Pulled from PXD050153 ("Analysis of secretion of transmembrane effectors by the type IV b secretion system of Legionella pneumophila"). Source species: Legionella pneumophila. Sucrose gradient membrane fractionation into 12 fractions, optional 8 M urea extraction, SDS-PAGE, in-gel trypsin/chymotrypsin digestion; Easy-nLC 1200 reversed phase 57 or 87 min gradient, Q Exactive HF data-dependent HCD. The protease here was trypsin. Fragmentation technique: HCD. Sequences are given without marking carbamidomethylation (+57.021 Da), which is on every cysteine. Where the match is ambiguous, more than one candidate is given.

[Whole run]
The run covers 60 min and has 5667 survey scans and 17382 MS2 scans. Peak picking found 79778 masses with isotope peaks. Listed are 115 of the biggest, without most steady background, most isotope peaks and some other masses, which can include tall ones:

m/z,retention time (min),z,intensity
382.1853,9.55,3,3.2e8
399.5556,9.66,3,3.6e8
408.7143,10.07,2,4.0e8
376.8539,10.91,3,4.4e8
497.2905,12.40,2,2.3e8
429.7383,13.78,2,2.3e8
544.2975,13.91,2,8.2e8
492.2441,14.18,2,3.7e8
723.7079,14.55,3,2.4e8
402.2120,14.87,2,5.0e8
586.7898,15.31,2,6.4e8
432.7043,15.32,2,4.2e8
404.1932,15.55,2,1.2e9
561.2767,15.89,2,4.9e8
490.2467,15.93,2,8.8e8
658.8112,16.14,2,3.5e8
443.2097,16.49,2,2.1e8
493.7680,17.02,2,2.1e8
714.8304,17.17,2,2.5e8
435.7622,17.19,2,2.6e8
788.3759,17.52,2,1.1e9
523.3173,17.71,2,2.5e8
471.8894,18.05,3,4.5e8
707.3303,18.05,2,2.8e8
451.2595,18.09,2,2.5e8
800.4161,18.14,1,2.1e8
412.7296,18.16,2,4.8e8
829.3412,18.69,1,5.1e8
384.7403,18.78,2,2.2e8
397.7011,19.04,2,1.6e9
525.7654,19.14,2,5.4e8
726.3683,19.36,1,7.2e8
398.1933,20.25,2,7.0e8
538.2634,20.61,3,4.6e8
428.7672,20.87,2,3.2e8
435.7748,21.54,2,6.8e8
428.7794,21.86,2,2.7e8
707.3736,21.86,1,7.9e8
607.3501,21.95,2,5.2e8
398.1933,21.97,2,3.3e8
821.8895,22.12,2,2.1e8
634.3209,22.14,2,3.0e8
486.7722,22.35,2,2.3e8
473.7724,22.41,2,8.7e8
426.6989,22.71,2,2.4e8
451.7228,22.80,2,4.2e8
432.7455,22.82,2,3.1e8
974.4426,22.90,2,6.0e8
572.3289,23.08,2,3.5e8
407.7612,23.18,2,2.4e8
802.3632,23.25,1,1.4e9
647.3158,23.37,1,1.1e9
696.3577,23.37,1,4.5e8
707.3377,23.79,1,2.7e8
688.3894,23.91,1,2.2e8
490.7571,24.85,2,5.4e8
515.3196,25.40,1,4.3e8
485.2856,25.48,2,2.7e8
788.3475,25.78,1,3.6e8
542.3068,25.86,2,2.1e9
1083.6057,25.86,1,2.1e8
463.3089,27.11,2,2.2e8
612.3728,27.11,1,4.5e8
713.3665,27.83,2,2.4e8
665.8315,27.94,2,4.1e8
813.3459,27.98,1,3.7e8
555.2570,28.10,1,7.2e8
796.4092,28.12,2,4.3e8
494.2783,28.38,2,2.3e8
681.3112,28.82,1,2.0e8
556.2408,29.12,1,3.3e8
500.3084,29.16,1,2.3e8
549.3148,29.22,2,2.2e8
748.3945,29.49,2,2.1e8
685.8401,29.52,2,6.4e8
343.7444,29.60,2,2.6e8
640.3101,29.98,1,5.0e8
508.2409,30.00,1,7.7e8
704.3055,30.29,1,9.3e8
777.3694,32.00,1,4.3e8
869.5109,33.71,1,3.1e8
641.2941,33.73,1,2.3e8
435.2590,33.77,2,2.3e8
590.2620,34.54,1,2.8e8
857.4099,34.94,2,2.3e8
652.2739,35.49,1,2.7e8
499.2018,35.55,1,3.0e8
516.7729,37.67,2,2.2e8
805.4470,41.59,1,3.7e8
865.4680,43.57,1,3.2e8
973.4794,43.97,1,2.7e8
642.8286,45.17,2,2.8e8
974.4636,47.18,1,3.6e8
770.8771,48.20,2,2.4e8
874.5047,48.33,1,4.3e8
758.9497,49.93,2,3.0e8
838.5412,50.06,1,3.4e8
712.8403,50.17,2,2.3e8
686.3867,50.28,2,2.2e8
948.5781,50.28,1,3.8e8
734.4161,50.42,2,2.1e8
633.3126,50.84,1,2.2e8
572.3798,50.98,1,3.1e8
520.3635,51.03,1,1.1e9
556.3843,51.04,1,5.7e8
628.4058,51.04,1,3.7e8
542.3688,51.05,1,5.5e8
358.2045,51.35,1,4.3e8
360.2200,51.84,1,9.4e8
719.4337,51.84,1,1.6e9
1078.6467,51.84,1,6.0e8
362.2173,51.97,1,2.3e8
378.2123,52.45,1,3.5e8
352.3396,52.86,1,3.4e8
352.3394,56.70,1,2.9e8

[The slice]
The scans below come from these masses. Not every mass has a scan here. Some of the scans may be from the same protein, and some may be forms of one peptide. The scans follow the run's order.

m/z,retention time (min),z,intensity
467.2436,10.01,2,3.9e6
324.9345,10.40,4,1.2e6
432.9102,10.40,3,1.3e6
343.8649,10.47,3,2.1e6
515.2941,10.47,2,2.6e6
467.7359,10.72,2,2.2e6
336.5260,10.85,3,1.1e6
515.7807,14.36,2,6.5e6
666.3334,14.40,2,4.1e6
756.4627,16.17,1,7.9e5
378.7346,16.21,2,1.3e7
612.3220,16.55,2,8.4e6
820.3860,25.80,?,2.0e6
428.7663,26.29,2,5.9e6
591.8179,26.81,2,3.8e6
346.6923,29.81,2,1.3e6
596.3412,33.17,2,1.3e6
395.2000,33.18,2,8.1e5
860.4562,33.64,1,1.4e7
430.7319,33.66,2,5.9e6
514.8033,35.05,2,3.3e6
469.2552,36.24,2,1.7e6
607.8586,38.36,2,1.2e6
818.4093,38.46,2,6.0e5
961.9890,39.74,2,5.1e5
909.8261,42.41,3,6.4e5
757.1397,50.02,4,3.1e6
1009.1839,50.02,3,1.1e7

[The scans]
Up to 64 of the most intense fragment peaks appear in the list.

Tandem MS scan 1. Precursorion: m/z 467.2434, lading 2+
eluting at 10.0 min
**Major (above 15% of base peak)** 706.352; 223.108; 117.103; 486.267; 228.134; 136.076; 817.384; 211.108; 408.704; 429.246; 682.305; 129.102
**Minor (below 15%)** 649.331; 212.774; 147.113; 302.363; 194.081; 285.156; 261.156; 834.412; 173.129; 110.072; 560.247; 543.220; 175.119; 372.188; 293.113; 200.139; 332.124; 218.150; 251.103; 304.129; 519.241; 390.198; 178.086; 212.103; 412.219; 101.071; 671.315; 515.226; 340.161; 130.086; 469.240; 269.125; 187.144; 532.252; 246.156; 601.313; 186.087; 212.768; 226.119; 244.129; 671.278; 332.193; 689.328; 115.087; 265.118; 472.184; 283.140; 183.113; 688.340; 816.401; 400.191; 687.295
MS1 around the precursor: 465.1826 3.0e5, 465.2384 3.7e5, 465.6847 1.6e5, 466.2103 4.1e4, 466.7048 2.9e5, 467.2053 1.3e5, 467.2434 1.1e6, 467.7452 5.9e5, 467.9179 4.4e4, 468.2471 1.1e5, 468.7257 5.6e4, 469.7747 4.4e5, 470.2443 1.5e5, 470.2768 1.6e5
Fragment ions: 101.071 is imm Q | 129.102 is y1-H2O | 130.086 is y1-NH3 | 136.076 is imm Y | 147.113 is y1 | 186.087 is int(QG) | 200.139 is a2 | 211.108 is b2-NH3 | 212.103 is int(PN) | 218.150 is y2 | 228.134 is b2 | 269.125 is int(GPN) | 283.140 is int(PNA) | 285.156 is b3 | 332.193 is y3 | 340.161 is int(GPNA) | 412.219 is y4-NH3 | 429.246 is y4 | 469.240 is y5-NH3 | 486.267 is y5 | 649.331 is y6 | 689.328 is y7-NH3 | 706.352 is y7 | 817.384 is y8-NH3 | 834.412 is y8
First choice: VQGYGPNAK, probability 99%
From: Type IV secretion protein IcmK (JBJ86_08695, A0AAN5T1D4)

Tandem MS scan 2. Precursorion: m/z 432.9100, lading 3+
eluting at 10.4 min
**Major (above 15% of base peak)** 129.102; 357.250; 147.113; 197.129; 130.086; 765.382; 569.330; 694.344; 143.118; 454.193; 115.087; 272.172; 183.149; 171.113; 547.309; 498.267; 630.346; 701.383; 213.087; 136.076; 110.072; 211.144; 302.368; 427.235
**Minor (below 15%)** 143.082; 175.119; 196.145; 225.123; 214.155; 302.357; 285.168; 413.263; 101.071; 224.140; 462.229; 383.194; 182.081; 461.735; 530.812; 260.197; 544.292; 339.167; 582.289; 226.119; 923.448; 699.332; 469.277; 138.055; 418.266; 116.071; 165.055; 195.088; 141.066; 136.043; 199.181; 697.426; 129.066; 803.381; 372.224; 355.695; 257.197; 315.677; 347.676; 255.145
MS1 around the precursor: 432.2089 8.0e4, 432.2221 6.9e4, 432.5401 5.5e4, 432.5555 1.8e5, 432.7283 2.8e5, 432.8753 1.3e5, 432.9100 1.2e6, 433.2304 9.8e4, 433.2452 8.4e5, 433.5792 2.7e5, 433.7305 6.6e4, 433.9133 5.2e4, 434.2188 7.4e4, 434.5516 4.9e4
Fragment ions: 101.071 is a1 | 129.102 is y1-H2O | 130.086 is y1-NH3 | 147.113 is y1 | 214.155 is a2 | 224.140 is b2-H2O | 225.123 is b2-NH3 | 260.197 is y2 | 285.168 is y5++ | 339.167 is b3-H2O | 355.695 is b6-H2O++ | 357.250 is y3 | 372.224 is int(DKK) | 413.263 is y7++ | 427.235 is precursor-NH3+++ | 454.193 is b4-H2O | 461.735 is b8-H2O++ | 462.229 is b8-NH3++ | 469.277 is int(DKKP) | 569.330 is y5 | 582.289 is b5-H2O | 697.426 is y6 | 923.448 is b8-NH3
First choice: QLDDKKPDPIK, probability 99%
From: Zinc metalloprotease (rseP, A0AAN5PJN1)

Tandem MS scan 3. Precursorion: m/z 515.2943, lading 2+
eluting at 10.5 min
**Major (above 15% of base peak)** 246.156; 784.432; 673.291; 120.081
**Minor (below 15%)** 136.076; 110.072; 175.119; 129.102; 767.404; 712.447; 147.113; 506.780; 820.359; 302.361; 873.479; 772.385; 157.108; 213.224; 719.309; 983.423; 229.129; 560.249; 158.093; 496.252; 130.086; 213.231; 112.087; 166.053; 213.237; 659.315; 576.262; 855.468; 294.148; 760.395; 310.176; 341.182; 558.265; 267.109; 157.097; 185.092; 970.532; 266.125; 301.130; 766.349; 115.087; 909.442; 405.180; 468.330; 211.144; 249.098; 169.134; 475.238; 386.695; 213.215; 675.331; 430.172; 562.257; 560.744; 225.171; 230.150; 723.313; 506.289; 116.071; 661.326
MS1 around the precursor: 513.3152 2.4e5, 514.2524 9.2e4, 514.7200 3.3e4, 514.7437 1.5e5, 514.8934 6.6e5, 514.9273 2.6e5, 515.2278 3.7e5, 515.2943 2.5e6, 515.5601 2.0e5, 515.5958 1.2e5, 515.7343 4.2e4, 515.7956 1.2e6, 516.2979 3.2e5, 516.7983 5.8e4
Fragment ions: 112.087 is imm R-NH3 | 157.108 is y1-H2O | 158.093 is y1-NH3 | 175.119 is y1 | 229.129 is y2-NH3 | 246.156 is y2 | 468.330 is b4 | 506.289 is precursor-H2O++ | 506.780 is precursor-NH3++ | 562.257 is y6 | 661.326 is y7 | 760.395 is y8 | 767.404 is b8-NH3 | 784.432 is b8 | 855.468 is b9 | 873.479 is y9
First choice: RLVVSGGDAR, probability 99%
From: Type IV secretion protein IcmK (JBJ86_08695, A0AAN5T1D4)
Looks chimeric with: TREGNDFYHEM(+15.99)K (3+), giving 147.113 is y1 | 294.148 is y2 | 558.265 is b5 | 560.249 is y4 | 673.291 is b6 | 723.313 is y5 | 820.359 is b7 | 983.423 is b8

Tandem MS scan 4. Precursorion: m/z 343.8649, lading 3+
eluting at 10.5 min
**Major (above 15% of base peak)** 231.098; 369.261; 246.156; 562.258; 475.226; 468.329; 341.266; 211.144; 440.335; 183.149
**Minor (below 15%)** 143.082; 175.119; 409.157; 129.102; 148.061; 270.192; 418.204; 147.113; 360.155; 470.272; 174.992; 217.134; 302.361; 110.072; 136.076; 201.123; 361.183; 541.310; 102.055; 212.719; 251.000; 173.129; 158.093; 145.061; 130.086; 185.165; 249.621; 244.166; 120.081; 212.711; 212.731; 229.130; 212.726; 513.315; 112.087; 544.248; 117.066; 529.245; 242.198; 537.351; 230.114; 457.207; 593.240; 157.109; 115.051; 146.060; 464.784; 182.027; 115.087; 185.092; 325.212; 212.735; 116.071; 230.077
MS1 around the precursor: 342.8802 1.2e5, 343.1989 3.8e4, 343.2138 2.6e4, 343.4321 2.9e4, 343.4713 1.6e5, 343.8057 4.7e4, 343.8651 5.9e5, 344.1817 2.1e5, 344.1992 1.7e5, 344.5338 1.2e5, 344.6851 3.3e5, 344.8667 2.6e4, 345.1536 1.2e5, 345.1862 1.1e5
Same neutral mass as scan 3, in a different charge state and at about the same time. The peaks in common include scan 3's b4, y1, y2 and y6.
Fragment ions: 112.087 is imm R-NH3 | 157.109 is y1-H2O | 158.093 is y1-NH3 | 175.119 is y1 | 229.130 is y2-NH3 | 230.077 is int(GGD) | 242.198 is a2 | 246.156 is y2 | 270.192 is b2 | 341.266 is a3 | 361.183 is y3 | 369.261 is b3 | 418.204 is y4 | 440.335 is a4 | 468.329 is b4 | 475.226 is y5 | 537.351 is b5-H2O | 544.248 is y6-H2O | 562.258 is y6
First choice: RLVVSGGDAR, probability 99%
From: Type IV secretion protein IcmK (JBJ86_08695, A0AAN5T1D4)

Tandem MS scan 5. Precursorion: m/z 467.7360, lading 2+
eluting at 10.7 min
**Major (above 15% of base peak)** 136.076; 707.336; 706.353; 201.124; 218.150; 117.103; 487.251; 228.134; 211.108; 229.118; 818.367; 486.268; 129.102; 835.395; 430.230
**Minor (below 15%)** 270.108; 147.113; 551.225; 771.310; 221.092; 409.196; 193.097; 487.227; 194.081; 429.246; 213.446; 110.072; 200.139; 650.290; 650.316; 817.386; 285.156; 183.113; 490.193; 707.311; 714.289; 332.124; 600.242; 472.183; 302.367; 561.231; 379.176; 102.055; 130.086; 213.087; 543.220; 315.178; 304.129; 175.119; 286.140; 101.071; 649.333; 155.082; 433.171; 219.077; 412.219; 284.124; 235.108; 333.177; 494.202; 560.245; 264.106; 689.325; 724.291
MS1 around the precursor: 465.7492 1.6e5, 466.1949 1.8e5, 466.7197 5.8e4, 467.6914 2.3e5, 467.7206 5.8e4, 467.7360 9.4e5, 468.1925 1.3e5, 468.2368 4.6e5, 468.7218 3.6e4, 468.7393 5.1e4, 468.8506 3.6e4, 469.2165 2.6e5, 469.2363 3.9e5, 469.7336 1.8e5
Against scan 1, this peptide measures about 0.99 Da heavier. The peaks in common include that scan's b2, b3, y1 and y2. Moved by the same mass: scan 1's y3 to 333.177, y4 to 430.230, y5 to 487.251, y6 to 650.316, y7 to 707.336.
Fragment ions: 101.071 is imm Q | 129.102 is y1-H2O | 130.086 is y1-NH3 | 136.076 is imm Y | 147.113 is y1 | 155.082 is int(GP) | 193.097 is int(GY-CO) | 200.139 is a2 | 201.124 is y2-NH3 | 211.108 is b2-NH3 | 213.087 is int(PN(+0.98)) | 218.150 is y2 | 221.092 is int(GY) | 228.134 is b2 | 270.108 is int(GPN(+0.98)) | 284.124 is int(PN(+0.98)A) | 285.156 is b3 | 333.177 is y3 | 412.219 is y4-H2O | 430.230 is y4 | 433.171 is int(YGPN(+0.98)) | 487.227 is b5-H2O | 487.251 is y5 | 650.316 is y6 | 707.336 is y7 | 818.367 is y8-NH3 | 835.395 is y8
First choice: VQGYGPN(+0.98)AK, probability 99%
From: Type IV secretion protein IcmK (JBJ86_08695, A0AAN5T1D4)

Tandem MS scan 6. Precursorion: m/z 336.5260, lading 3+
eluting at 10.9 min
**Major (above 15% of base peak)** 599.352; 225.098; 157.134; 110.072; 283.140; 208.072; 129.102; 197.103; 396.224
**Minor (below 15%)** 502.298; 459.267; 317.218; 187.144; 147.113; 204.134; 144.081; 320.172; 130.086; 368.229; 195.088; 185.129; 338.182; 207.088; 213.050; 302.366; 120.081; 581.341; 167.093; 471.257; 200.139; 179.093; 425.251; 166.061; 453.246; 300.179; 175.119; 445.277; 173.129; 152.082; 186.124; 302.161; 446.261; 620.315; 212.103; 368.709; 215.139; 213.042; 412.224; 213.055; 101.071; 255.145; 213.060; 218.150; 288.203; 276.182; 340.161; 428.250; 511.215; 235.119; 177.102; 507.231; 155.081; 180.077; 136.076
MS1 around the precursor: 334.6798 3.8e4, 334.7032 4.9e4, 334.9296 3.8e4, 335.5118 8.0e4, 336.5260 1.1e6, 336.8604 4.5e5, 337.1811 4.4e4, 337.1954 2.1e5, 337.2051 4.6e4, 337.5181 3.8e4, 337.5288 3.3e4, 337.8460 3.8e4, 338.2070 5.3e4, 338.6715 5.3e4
Fragment ions: 110.072 is imm H | 129.102 is y1-H2O | 130.086 is y1-NH3 | 147.113 is y1 | 155.081 is int(PG) | 157.134 is a2 | 185.129 is b2 | 186.124 is y2-H2O | 197.103 is int(SH-CO) | 204.134 is y2 | 207.088 is int(SH-H2O) | 212.103 is int(PGG) | 225.098 is int(SH) | 235.119 is int(HP) | 283.140 is int(PGGA) | 300.179 is y7++ | 317.218 is y3 | 320.172 is int(LSH-H2O) | 338.182 is int(LSH) | 368.709 is y8++ | 396.224 is int(PGGAL) | 412.224 is y9++ | 428.250 is y5-NH3 | 445.277 is y5 | 453.246 is int(PGGALG) | 502.298 is y6 | 599.352 is y7 | 620.315 is b7
First choice: ALSHPGGALGK, probability 99%
From: Arabinose 5-phosphate isomerase (gutQ, A0A128YX74)

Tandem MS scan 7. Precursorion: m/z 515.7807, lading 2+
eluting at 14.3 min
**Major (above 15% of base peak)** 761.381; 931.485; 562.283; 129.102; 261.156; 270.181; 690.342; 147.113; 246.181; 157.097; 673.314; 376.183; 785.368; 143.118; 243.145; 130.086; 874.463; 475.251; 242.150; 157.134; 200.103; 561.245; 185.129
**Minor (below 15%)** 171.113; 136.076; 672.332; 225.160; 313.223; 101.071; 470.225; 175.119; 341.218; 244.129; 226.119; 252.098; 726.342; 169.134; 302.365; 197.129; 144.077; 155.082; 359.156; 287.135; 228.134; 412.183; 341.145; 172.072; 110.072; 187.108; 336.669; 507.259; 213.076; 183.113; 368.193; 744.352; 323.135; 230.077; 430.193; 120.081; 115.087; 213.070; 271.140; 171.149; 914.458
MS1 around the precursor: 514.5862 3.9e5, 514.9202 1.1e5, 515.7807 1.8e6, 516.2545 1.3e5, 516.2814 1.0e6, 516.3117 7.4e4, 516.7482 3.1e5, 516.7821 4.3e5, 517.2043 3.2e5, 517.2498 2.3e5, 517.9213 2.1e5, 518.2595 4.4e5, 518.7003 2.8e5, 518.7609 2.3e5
Fragment ions: 101.071 is imm Q | 129.102 is a2 | 130.086 is y1-NH3 | 143.118 is int(GL-CO) | 147.113 is y1 | 157.097 is b2 | 157.134 is int(LA-CO) | 171.113 is int(GL) | 185.129 is int(LA) | 187.108 is int(SV) | 200.103 is int(AQ) | 230.077 is int(DN) | 242.150 is int(GLA) | 243.145 is y2-H2O | 244.129 is y2-NH3 | 261.156 is y2 | 270.181 is b3 | 287.135 is int(AQS) | 313.223 is a4 | 336.669 is y6-H2O++ | 341.218 is b4 | 359.156 is y3-NH3 | 376.183 is y3 | 430.193 is int(QSVD) | 475.251 is y4 | 562.283 is y5 | 672.332 is y6-H2O | 673.314 is y6-NH3 | 690.342 is y6 | 744.352 is y7-NH3 | 761.381 is y7 | 874.463 is y8 | 914.458 is y9-NH3 | 931.485 is y9
First choice: VGLAQSVDNK, probability 99%
From: Translocation and assembly module subunit TamA (JBJ86_07910, A0A2S6F6G5)

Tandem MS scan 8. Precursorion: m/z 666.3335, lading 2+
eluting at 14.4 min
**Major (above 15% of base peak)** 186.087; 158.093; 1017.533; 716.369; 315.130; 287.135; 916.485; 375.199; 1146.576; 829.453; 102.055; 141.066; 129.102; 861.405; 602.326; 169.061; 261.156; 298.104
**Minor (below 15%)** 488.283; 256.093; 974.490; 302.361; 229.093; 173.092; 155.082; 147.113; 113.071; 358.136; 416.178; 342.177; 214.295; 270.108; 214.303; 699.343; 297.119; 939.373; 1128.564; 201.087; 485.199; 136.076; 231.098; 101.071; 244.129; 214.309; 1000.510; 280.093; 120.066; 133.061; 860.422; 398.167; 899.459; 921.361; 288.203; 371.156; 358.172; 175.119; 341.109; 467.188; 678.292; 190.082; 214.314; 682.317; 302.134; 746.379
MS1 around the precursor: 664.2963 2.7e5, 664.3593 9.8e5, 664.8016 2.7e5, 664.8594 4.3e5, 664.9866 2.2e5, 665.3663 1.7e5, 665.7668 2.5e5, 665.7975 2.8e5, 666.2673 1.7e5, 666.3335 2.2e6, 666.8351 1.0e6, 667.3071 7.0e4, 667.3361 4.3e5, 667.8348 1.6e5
Fragment ions: 102.055 is imm E | 129.102 is y1-H2O | 147.113 is y1 | 158.093 is a2 | 169.061 is b2-NH3 | 173.092 is int(AE-CO) | 186.087 is b2 | 201.087 is int(AE) | 229.093 is int(NN) | 231.098 is int(ET) | 244.129 is y2-NH3 | 261.156 is y2 | 287.135 is a3 | 297.119 is b3-H2O | 298.104 is b3-NH3 | 302.134 is int(AET) | 315.130 is b3 | 342.177 is int(INN) | 358.172 is y3-NH3 | 375.199 is y3 | 398.167 is b4-H2O | 416.178 is b4 | 485.199 is b5-H2O | 488.283 is y4 | 602.326 is y5 | 699.343 is y6-NH3 | 716.369 is y6 | 829.453 is y7 | 899.459 is y8-NH3 | 916.485 is y8 | 1000.510 is y9-NH3 | 1017.533 is y9 | 1128.564 is y10-H2O | 1146.576 is y10
First choice: NAETSINNLNNK, probability 99%
From: Translocation and assembly module subunit TamA (JBJ86_07910, A0A2S6F6G5)

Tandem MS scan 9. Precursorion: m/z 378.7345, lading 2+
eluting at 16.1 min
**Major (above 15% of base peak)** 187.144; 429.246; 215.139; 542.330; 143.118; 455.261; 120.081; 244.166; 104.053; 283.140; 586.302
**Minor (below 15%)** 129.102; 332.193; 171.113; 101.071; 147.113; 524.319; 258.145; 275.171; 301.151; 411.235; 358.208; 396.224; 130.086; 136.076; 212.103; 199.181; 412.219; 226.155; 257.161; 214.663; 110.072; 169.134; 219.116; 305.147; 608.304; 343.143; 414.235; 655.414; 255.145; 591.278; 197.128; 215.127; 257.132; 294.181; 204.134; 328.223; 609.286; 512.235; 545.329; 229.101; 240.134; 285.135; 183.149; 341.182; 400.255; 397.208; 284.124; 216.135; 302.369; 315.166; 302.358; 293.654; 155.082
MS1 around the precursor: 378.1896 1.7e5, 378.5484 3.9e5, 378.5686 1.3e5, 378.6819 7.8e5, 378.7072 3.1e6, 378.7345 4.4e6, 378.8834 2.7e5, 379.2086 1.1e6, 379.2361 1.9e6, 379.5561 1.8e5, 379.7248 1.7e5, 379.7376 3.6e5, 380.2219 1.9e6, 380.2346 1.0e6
Fragment ions: 101.071 is imm Q | 129.102 is y1-H2O | 130.086 is y1-NH3 | 147.113 is y1 | 155.082 is int(PG) | 187.144 is a2 | 197.128 is b2-H2O | 215.127 is y4++ | 215.139 is b2 | 257.161 is y2-H2O | 258.145 is y2-NH3 | 275.171 is y2 | 283.140 is int(PGQ) | 315.166 is y3-NH3 | 328.223 is b3 | 332.193 is y3 | 396.224 is int(IPGQ) | 411.235 is y4-H2O | 412.219 is y4-NH3 | 429.246 is y4 | 542.330 is y5 | 655.414 is y6
First choice: TLIPGQK, probability 99%
From: Type IV secretion protein IcmK (JBJ86_08695, A0AAN5T1D4)

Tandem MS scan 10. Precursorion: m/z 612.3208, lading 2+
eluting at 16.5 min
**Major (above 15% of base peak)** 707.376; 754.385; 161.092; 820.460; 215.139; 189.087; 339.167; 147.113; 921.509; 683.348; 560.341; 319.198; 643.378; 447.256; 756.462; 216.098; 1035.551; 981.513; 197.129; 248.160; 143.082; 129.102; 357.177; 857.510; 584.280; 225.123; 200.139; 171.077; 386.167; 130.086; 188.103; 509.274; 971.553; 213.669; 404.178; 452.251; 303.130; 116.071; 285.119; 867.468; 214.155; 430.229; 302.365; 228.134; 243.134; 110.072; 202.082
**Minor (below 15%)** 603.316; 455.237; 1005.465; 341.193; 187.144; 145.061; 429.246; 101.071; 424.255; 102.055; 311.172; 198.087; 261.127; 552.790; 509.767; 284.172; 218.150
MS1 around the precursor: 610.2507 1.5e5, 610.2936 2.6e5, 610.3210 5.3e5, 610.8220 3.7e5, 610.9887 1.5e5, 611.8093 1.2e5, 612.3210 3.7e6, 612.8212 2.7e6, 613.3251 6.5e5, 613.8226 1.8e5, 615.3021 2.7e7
Fragment ions: 101.071 is imm Q | 129.102 is y1-H2O | 130.086 is y1-NH3 | 147.113 is y1 | 161.092 is a2 | 171.077 is b2-H2O | 187.144 is int(TL-CO) | 188.103 is int(NT-CO) | 189.087 is b2 | 197.129 is int(TL-H2O) | 198.087 is int(NT-H2O) | 202.082 is int(SN) | 215.139 is int(TL) | 216.098 is int(NT) | 248.160 is y2 | 261.127 is int(LM(+15.99)) | 285.119 is b3-H2O | 303.130 is b3 | 319.198 is y3 | 386.167 is b4-H2O | 404.178 is b4 | 429.246 is y4-H2O | 430.229 is y4-NH3 | 447.256 is y4 | 452.251 is y8-H2O++ | 509.274 is y9-H2O++ | 509.767 is y9-NH3++ | 552.790 is y10-H2O++ | 560.341 is y5 | 603.316 is precursor-H2O++ | 643.378 is y6-CH4SO | 707.376 is y6 | 756.462 is y7-CH4SO | 820.460 is y7 | 857.510 is y8-CH4SO | 921.509 is y8 | 971.553 is y9-CH4SO | 1035.551 is y9
First choice: TSNTLM(+15.99)IQATK, probability 99%
From: Type IV secretion protein IcmK (JBJ86_08695, A0AAN5T1D4)

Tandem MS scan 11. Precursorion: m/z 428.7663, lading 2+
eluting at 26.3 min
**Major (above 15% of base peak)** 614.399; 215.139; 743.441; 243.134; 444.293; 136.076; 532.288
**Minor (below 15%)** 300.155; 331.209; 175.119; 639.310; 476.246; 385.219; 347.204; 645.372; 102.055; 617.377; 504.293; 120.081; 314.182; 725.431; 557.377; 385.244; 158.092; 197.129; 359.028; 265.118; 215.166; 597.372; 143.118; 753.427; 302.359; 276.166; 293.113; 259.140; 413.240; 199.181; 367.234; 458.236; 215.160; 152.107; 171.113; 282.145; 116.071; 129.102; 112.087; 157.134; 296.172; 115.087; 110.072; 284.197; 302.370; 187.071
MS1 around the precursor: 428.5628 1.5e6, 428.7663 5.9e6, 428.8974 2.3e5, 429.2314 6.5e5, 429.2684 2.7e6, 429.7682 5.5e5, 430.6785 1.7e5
Fragment ions: 102.055 is imm E | 112.087 is imm R-NH3 | 143.118 is int(GL-CO) | 158.092 is y1-NH3 | 171.113 is int(GL) | 175.119 is y1 | 187.071 is int(EG) | 215.139 is a2 | 243.134 is b2 | 282.145 is b3-H2O | 284.197 is int(GLI) | 300.155 is b3 | 314.182 is y3-NH3 | 331.209 is y3 | 385.244 is a4 | 413.240 is b4 | 444.293 is y4 | 557.377 is y5 | 597.372 is y6-NH3 | 614.399 is y6 | 725.431 is y7-H2O | 743.441 is y7
First choice: LEGLIGVR, probability 99%
From: Zinc metalloprotease (rseP, A0AAN5PJN1)
Looks chimeric with: RVEFIYEATR (3+), giving 276.166 is y2 | 347.204 is y3 | 385.219 is b3 | 476.246 is y4 | 532.288 is b4 | 639.310 is y5 | 645.372 is b5

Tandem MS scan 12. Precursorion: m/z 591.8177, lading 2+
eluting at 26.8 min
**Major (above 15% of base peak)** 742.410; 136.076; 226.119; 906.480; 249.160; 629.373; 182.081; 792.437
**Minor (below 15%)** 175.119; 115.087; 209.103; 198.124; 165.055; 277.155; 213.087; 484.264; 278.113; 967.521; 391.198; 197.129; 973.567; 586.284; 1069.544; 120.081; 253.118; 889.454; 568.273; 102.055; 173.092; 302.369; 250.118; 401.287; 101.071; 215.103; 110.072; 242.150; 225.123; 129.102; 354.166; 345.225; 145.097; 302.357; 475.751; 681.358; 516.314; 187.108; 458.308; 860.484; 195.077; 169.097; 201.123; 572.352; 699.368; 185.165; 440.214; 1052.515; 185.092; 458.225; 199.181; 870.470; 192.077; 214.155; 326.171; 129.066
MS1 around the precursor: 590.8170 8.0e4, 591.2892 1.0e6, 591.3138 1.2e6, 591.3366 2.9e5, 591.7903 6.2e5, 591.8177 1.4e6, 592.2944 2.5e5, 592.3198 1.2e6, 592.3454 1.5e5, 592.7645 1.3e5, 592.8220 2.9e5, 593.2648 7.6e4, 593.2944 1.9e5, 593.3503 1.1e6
Fragment ions: 136.076 is imm Y | 175.119 is y1 | 249.160 is a2 | 277.155 is b2 | 345.225 is y3 | 391.198 is b3 | 458.308 is y4 | 572.352 is y5 | 629.373 is y6 | 792.437 is y7 | 889.454 is y8-NH3 | 906.480 is y8 | 1052.515 is y9-NH3 | 1069.544 is y9
First choice: LYNYGNLAVR, probability 99%
From: Type IV secretion protein IcmK (JBJ86_08695, A0AAN5T1D4)

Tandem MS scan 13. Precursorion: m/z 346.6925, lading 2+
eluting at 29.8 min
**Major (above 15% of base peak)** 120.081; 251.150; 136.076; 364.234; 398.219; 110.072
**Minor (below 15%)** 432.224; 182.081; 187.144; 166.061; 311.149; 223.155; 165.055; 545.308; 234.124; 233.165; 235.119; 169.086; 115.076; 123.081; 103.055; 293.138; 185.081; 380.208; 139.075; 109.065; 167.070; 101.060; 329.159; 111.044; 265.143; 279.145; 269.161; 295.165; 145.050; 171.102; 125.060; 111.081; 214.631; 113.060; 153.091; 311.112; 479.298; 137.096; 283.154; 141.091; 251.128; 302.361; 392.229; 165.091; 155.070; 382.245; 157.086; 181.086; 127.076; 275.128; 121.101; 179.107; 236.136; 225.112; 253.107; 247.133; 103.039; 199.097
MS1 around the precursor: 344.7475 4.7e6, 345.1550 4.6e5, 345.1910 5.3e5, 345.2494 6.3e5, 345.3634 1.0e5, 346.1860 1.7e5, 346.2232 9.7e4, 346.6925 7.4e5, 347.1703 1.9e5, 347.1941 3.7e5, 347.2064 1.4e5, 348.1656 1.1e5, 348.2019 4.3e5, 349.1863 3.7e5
Fragment ions: none made
First choice: not identified

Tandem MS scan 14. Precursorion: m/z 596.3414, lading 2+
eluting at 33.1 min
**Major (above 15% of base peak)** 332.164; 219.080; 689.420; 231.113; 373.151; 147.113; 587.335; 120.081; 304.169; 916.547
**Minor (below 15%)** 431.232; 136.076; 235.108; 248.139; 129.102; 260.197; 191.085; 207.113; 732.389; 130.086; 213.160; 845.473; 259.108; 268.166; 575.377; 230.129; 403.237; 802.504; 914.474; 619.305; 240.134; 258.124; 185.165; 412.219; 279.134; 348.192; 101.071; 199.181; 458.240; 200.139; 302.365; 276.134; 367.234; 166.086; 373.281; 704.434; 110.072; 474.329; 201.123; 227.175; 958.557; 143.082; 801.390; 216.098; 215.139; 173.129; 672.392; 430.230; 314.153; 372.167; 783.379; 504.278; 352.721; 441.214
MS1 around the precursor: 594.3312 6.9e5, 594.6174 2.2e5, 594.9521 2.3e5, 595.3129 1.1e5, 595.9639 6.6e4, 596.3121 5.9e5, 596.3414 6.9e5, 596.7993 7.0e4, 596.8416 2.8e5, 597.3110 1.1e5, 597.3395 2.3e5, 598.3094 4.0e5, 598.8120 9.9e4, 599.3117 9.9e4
Fragment ions: 101.071 is a1 | 120.081 is imm F | 129.102 is y1-H2O | 130.086 is y1-NH3 | 147.113 is y1 | 248.139 is a2 | 258.124 is b2-H2O | 259.108 is b2-NH3 | 260.197 is y2 | 276.134 is b2 | 372.167 is b3-H2O | 373.151 is b3-NH3 | 373.281 is y3 | 430.230 is int(INTT) | 474.329 is y4 | 575.377 is y5 | 587.335 is precursor-H2O++ | 672.392 is y6-NH3 | 689.420 is y6 | 801.390 is b7-H2O | 802.504 is y7 | 914.474 is b8-H2O | 916.547 is y8
First choice: QFNINTTLIK, probability 99%
From: Arabinose 5-phosphate isomerase (gutQ, A0A128YX74)

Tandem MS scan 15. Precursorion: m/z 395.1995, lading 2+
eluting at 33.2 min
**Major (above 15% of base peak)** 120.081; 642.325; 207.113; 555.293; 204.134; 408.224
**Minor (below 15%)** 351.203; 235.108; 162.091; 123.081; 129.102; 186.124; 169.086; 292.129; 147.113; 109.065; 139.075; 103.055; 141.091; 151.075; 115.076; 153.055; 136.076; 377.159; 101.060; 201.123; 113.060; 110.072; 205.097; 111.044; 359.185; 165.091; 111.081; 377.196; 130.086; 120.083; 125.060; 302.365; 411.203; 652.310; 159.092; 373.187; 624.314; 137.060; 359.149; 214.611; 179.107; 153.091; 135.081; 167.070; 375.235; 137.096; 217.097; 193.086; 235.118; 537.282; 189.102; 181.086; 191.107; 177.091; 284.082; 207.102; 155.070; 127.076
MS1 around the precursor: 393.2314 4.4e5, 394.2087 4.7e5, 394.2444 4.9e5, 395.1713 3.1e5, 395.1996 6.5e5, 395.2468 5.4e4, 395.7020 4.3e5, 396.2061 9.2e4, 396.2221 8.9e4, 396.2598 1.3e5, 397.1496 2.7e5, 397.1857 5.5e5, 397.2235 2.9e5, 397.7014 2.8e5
Fragment ions: 120.081 is imm F | 129.102 is y1-H2O | 130.086 is y1-NH3 | 147.113 is y1 | 186.124 is y2-H2O | 204.134 is y2 | 205.097 is int(FG) | 207.113 is a2 | 217.097 is b2-H2O | 235.108 is b2 | 292.129 is int(SFG) | 351.203 is y3 | 408.224 is y4 | 555.293 is y5 | 624.314 is y6-H2O | 642.325 is y6
First choice: FSFGFGK, probability 99%
From: Zinc metalloprotease (rseP, A0AAN5PJN1)

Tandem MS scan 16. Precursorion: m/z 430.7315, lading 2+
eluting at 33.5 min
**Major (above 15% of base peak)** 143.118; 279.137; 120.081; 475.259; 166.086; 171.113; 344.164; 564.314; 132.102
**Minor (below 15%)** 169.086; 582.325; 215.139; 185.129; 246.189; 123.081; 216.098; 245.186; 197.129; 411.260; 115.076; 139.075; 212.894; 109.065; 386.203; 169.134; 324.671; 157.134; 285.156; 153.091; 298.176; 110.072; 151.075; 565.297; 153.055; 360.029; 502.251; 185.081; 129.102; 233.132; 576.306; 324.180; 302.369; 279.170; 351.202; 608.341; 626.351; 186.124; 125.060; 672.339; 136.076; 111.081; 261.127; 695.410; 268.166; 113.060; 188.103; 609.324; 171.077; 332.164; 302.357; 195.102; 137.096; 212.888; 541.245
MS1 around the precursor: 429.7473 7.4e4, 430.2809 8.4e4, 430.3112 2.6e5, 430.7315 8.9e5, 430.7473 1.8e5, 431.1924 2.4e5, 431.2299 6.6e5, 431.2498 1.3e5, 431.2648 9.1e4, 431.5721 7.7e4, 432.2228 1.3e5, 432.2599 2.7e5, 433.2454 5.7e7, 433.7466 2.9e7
Fragment ions: 132.102 is y1 | 143.118 is a2 | 169.134 is int(PV-CO) | 171.113 is b2 | 188.103 is int(NT-CO) | 197.129 is int(PV) | 215.139 is y2-CH4SO | 216.098 is int(NT) | 261.127 is y2-H2O | 279.137 is y2 | 285.156 is b3 | 298.176 is int(TPV) | 344.164 is int(PVM(+15.99)) | 386.203 is b4 | 411.260 is y4-CH4SO | 475.259 is y4 | 564.314 is b6-H2O | 565.297 is b6-NH3 | 576.306 is y5 | 582.325 is b6 | 626.351 is y6-CH4SO | 672.339 is y6-H2O
First choice: GLNTPVM(+15.99)L, probability 98%
From: Type IV secretion protein IcmK (JBJ86_08695, A0AAN5T1D4)

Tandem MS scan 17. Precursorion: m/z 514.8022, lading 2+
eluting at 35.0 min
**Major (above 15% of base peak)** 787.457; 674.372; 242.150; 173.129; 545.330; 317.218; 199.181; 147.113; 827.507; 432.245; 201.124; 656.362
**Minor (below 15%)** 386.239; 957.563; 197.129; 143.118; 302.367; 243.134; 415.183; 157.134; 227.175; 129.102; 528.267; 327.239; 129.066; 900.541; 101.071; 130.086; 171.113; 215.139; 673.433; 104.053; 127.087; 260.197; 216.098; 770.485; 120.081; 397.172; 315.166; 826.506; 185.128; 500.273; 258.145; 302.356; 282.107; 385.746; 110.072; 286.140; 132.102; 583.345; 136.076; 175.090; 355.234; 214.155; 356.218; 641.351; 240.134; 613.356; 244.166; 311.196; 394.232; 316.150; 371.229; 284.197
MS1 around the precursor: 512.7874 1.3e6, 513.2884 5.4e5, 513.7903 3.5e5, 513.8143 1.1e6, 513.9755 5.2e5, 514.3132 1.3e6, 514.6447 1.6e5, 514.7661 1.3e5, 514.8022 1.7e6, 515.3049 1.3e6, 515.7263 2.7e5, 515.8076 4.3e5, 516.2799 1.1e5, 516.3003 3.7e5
Fragment ions: 101.071 is a2 | 129.066 is b2 | 129.102 is y1-H2O | 130.086 is y1-NH3 | 143.118 is int(GL-CO) | 147.113 is y1 | 171.113 is int(GL) | 199.181 is int(LL-CO) | 214.155 is a3 | 215.139 is int(LE-CO) | 227.175 is int(LL) | 242.150 is b3 | 243.134 is int(LE) | 260.197 is y2 | 284.197 is int(GLL) | 286.140 is int(IDG) | 317.218 is y3 | 327.239 is a4 | 355.234 is b4 | 356.218 is int(LLE) | 394.232 is y7++ | 415.183 is int(EIDG) | 432.245 is y4 | 545.330 is y5 | 656.362 is y6-H2O | 674.372 is y6 | 787.457 is y7 | 900.541 is y8 | 957.563 is y9
First choice: AGLLEIDGIK, probability 99%
From: Translocation and assembly module subunit TamA (JBJ86_07910, A0A2S6F6G5)

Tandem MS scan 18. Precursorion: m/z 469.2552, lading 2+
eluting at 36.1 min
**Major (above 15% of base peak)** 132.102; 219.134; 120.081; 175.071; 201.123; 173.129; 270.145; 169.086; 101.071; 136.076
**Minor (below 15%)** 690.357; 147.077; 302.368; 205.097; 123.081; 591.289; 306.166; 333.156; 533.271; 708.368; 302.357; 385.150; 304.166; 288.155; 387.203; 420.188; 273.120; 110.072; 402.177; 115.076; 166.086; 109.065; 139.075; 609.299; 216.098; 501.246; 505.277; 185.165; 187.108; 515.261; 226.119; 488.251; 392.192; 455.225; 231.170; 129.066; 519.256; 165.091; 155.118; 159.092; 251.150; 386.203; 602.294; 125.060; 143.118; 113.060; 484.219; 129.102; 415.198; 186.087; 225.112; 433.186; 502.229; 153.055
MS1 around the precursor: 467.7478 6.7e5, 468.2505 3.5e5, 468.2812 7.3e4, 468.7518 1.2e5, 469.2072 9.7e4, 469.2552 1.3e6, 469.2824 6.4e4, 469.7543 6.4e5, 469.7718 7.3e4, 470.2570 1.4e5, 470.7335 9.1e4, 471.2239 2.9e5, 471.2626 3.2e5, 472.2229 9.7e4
Fragment ions: 101.071 is imm Q | 120.081 is imm F | 132.102 is y1 | 173.129 is a2 | 201.123 is b2 | 219.134 is y2 | 273.120 is int(SQG) | 288.155 is y3-H2O | 304.166 is int(GFV) | 306.166 is y3 | 333.156 is int(QGF) | 386.203 is b4 | 420.188 is int(SQGF) | 505.277 is a5 | 515.261 is b5-H2O | 533.271 is b5
First choice: LSQGFVSSL, probability 99%
From: Type IV secretion protein IcmK (JBJ86_08695, A0AAN5T1D4)

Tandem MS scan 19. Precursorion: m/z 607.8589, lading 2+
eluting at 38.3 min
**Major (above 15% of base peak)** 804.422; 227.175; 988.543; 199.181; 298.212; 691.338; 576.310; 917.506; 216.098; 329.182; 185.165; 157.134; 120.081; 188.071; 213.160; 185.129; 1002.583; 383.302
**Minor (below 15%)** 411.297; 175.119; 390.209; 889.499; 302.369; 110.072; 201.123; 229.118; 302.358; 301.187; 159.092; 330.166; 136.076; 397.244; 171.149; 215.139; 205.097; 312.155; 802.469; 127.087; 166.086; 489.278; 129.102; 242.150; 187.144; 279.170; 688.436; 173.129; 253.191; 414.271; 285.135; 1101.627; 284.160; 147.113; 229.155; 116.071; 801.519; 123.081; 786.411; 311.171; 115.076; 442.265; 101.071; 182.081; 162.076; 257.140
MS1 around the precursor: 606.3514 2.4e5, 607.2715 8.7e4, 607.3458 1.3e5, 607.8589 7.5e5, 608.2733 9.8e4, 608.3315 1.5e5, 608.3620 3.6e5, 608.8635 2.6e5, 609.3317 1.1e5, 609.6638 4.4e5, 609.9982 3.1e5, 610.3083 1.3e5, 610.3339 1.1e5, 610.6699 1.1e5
Fragment ions: 101.071 is imm Q | 157.134 is int(LA-CO) | 175.119 is y1 | 185.129 is int(LA) | 199.181 is a2 | 201.123 is int(LD-CO) | 216.098 is int(SQ) | 227.175 is b2 | 229.118 is int(LD) | 298.212 is b3 | 383.302 is a4 | 390.209 is y3 | 411.297 is b4 | 489.278 is y4 | 576.310 is y5 | 691.338 is y6 | 786.411 is y7-H2O | 804.422 is y7 | 917.506 is y8 | 988.543 is y9 | 1101.627 is y10
First choice: LLAILDSVSQR, probability 99%
From: Recombination-associated protein RdgC (C3928_06095, A0A2S6F2D0)

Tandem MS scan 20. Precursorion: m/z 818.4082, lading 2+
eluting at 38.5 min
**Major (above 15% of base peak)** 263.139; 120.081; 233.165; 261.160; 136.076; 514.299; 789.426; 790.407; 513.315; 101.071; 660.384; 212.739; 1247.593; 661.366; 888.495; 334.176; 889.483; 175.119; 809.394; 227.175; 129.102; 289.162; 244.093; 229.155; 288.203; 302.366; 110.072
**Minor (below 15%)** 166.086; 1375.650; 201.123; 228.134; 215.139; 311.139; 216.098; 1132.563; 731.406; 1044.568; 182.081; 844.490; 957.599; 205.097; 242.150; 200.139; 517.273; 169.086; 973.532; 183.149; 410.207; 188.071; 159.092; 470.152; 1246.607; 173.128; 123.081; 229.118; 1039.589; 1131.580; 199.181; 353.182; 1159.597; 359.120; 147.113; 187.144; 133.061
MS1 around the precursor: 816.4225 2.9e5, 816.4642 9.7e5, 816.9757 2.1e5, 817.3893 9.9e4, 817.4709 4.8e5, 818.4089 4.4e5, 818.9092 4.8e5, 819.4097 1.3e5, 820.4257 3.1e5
Fragment ions: 101.071 is a1 | 120.081 is imm F | 175.119 is y1 | 216.098 is b2 | 289.162 is y3 | 517.273 is y5 | 731.406 is y7 | 809.394 is precursor-H2O++ | 844.490 is y8 | 973.532 is y9 | 1044.568 is y10 | 1159.597 is y11
First choice: QSFNDAELTILDGGR, probability 90%
From: Threonylcarbamoyl-AMP synthase (I8Y58_001615, A0AAN5KR55)
Looks chimeric with: FLQDNEVEFPQIR (2+), giving 261.160 is b2 | 288.203 is y2 | 513.315 is y4 | 660.384 is y5 | 789.426 is y6 | 888.495 is y7 | 1131.580 is y9 | 1246.607 is y10

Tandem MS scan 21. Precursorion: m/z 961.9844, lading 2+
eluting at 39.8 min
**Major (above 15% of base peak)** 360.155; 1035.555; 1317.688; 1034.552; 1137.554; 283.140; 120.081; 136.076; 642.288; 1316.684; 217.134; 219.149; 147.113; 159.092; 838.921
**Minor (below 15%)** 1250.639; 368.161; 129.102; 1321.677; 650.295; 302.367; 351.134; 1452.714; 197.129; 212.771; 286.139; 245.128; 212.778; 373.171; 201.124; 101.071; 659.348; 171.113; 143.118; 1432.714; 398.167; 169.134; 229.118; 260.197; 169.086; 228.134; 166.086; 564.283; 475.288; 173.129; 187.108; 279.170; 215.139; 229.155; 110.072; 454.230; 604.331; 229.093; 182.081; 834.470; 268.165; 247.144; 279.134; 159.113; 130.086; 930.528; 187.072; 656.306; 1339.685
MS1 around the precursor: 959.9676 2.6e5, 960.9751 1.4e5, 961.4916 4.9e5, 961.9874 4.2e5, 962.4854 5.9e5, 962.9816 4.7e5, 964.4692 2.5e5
Fragment ions: 101.071 is imm Q | 120.081 is imm F | 129.102 is y1-H2O | 130.086 is y1-NH3 | 136.076 is imm Y | 147.113 is y1 | 219.149 is a2 | 247.144 is b2 | 260.197 is y2 | 360.155 is int(PFD) | 659.348 is y12++ | 838.921 is y15++ | 1034.552 is y9 | 1317.688 is y12 | 1432.714 is y13
First choice: FVPFDPGQ(+0.98)PYATDQVLK, probability 50%; FVPFDPGQPYATDQ(+0.98)VLK, probability 25%; other, probability 25%
The site of the modification is ambiguous.
From: Translocation and assembly module subunit TamA (JBJ86_07910, A0A2S6F6G5), if the peptide is right

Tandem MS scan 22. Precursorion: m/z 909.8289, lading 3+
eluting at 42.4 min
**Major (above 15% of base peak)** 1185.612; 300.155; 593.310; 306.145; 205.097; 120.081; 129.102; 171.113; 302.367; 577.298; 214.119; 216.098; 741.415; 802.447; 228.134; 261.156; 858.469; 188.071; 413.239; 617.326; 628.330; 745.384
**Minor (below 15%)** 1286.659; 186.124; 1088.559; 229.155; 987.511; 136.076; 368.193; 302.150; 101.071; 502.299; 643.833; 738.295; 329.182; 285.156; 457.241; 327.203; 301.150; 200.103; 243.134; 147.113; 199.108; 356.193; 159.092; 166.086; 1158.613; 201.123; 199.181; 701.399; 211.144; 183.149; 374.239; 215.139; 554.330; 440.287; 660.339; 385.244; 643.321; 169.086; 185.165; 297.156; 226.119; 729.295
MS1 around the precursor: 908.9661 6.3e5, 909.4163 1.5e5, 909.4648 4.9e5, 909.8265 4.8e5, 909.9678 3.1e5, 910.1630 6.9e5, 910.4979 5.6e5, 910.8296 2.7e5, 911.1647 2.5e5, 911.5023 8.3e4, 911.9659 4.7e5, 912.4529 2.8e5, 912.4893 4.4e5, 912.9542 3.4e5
Fragment ions: 101.071 is imm Q | 120.081 is imm F | 129.102 is y1-H2O | 147.113 is y1 | 171.113 is b2 | 183.149 is int(PL-CO) | 199.108 is int(TP) | 201.123 is int(LS) | 211.144 is int(PL) | 215.139 is int(EL-CO) | 216.098 is int(SQ) | 228.134 is int(IN) | 243.134 is int(EL) | 261.156 is y2 | 300.155 is b3 | 329.182 is int(LSQ) | 356.193 is int(QIN) | 374.239 is y3 | 385.244 is a4 | 413.239 is b4 | 502.299 is y4 | 593.310 is y10++ | 617.326 is y5 | 628.330 is b6 | 643.833 is y11++ | 741.415 is b7 | 745.384 is y6 | 858.469 is y7 | 987.511 is y8 | 1088.559 is y9 | 1185.612 is y10 | 1286.659 is y11
First choice: LGELSQIKPLSQFTPTELQDQINK, probability 99%
From: Translocation and assembly module subunit TamA (JBJ86_07910, A0A2S6F6G5)

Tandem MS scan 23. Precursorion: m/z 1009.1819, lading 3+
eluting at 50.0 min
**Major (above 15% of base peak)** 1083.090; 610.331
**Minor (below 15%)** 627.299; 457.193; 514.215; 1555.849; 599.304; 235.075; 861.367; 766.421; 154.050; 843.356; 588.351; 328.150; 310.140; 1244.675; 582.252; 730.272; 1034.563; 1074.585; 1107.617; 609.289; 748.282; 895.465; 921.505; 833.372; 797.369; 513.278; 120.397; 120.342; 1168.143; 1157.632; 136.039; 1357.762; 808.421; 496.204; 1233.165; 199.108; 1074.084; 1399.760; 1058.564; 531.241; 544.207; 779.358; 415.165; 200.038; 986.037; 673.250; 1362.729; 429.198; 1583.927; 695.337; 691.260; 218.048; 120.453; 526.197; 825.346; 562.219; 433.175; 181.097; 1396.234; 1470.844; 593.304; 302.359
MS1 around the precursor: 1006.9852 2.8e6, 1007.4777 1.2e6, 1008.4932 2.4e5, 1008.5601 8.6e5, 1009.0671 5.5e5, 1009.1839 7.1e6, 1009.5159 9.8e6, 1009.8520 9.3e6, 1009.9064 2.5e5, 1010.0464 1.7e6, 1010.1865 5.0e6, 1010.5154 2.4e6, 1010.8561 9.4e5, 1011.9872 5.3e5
Fragment ions: 181.097 is int(PT-H2O) | 199.108 is int(PT) | 235.075 is b2 | 310.140 is int(PTE-H2O) | 328.150 is int(PTE) | 415.165 is b4-H2O | 429.198 is int(EEGI) | 433.175 is b4 | 457.193 is int(PTEE) | 513.278 is y5 | 514.215 is int(PTEEG) | 544.207 is b5-H2O | 562.219 is b5 | 582.252 is int(PPSAND) | 593.304 is y6-NH3 | 610.331 is y6 | 627.299 is int(PTEEGI) | 673.250 is b6-H2O | 691.260 is b6 | 730.272 is b7-H2O | 748.282 is b7 | 766.421 is y8 | 797.369 is b8-CH4SO | 833.372 is a8 | 843.356 is b8-H2O | 861.367 is b8 | 895.465 is y9 | 986.037 is y19++ | 1034.563 is y20++ | 1074.084 is y21-H2O++ | 1074.585 is y21-NH3++ | 1083.090 is y21++ | 1107.617 is y11 | 1168.143 is y23++ | 1244.675 is y12 | 1357.762 is y13 | 1396.234 is y27++ | 1470.844 is y14 | 1583.927 is y15
First choice: SM(+15.99)PTEEGIPPSANDLLLHVLEGVPPPGSR, probability 99%
From: Type IV secretion protein IcmK (JBJ86_08695, A0AAN5T1D4)

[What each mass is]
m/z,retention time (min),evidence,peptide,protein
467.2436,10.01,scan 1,VQGYGPNAK,Type IV secretion protein IcmK (A0AAN5T1D4)
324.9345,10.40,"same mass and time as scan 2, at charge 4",QLDDKKPDPIK,rseP
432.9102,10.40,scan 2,QLDDKKPDPIK,rseP
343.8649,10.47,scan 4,RLVVSGGDAR,Type IV secretion protein IcmK (A0AAN5T1D4)
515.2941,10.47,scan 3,RLVVSGGDAR,Type IV secretion protein IcmK (A0AAN5T1D4)
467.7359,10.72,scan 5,VQGYGPN(+0.98)AK,Type IV secretion protein IcmK (A0AAN5T1D4)
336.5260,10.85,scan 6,ALSHPGGALGK,gutQ
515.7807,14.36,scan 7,VGLAQSVDNK,Translocation and assembly module subunit TamA (A0A2S6F6G5)
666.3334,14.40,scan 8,NAETSINNLNNK,Translocation and assembly module subunit TamA (A0A2S6F6G5)
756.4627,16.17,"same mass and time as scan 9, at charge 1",TLIPGQK,Type IV secretion protein IcmK (A0AAN5T1D4)
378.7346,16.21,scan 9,TLIPGQK,Type IV secretion protein IcmK (A0AAN5T1D4)
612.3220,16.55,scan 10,TSNTLM(+15.99)IQATK,Type IV secretion protein IcmK (A0AAN5T1D4)
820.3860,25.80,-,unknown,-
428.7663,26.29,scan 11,LEGLIGVR,rseP
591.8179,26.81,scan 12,LYNYGNLAVR,Type IV secretion protein IcmK (A0AAN5T1D4)
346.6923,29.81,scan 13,unknown,-
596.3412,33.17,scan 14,QFNINTTLIK,gutQ
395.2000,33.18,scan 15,FSFGFGK,rseP
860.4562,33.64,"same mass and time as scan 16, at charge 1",GLNTPVM(+15.99)L,Type IV secretion protein IcmK (A0AAN5T1D4)
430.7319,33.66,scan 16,GLNTPVM(+15.99)L,Type IV secretion protein IcmK (A0AAN5T1D4)
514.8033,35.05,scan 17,AGLLEIDGIK,Translocation and assembly module subunit TamA (A0A2S6F6G5)
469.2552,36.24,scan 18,LSQGFVSSL,Type IV secretion protein IcmK (A0AAN5T1D4)
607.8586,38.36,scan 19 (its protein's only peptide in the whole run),LLAILDSVSQR,Recombination-associated protein RdgC (A0A2S6F2D0) (rests on one peptide)
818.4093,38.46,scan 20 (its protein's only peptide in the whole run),QSFNDAELTILDGGR,Threonylcarbamoyl-AMP synthase (A0AAN5KR55) (rests on one peptide)
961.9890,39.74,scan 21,FVPFDPGQ(+0.98)PYATDQVLK (only a guess),"Translocation and assembly module subunit TamA (A0A2S6F6G5), if the peptide is right"
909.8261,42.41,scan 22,LGELSQIKPLSQFTPTELQDQINK,Translocation and assembly module subunit TamA (A0A2S6F6G5)
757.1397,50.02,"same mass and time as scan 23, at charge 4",SM(+15.99)PTEEGIPPSANDLLLHVLEGVPPPGSR,Type IV secretion protein IcmK (A0AAN5T1D4)
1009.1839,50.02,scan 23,SM(+15.99)PTEEGIPPSANDLLLHVLEGVPPPGSR,Type IV secretion protein IcmK (A0AAN5T1D4)

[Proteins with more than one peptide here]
- Scans 1, 3, 4, 5, 9, 10, 12, 16, 18 and 23: 8 peptides of Type IV secretion protein IcmK (JBJ86_08695, A0AAN5T1D4). These scans cover residues 171-179, 209-229, 232-246 and 256-303 of its 361 residues.
- Scans 2, 11 and 15: 3 peptides of Zinc metalloprotease (rseP, A0AAN5PJN1). These scans cover residues 62-68, 224-234 and 321-328 of its 475 residues.
- Scans 6 and 14: 2 peptides of Arabinose 5-phosphate isomerase (gutQ, A0A128YX74). These scans cover residues 181-191 and 256-265 of its 320 residues.
- Scans 7, 8, 17 and 22: 4 peptides of Translocation and assembly module subunit TamA (JBJ86_07910, A0A2S6F6G5). These scans cover residues 24-33, 44-67, 76-87 and 535-544 of its 562 residues. Scan 21 may belong here too.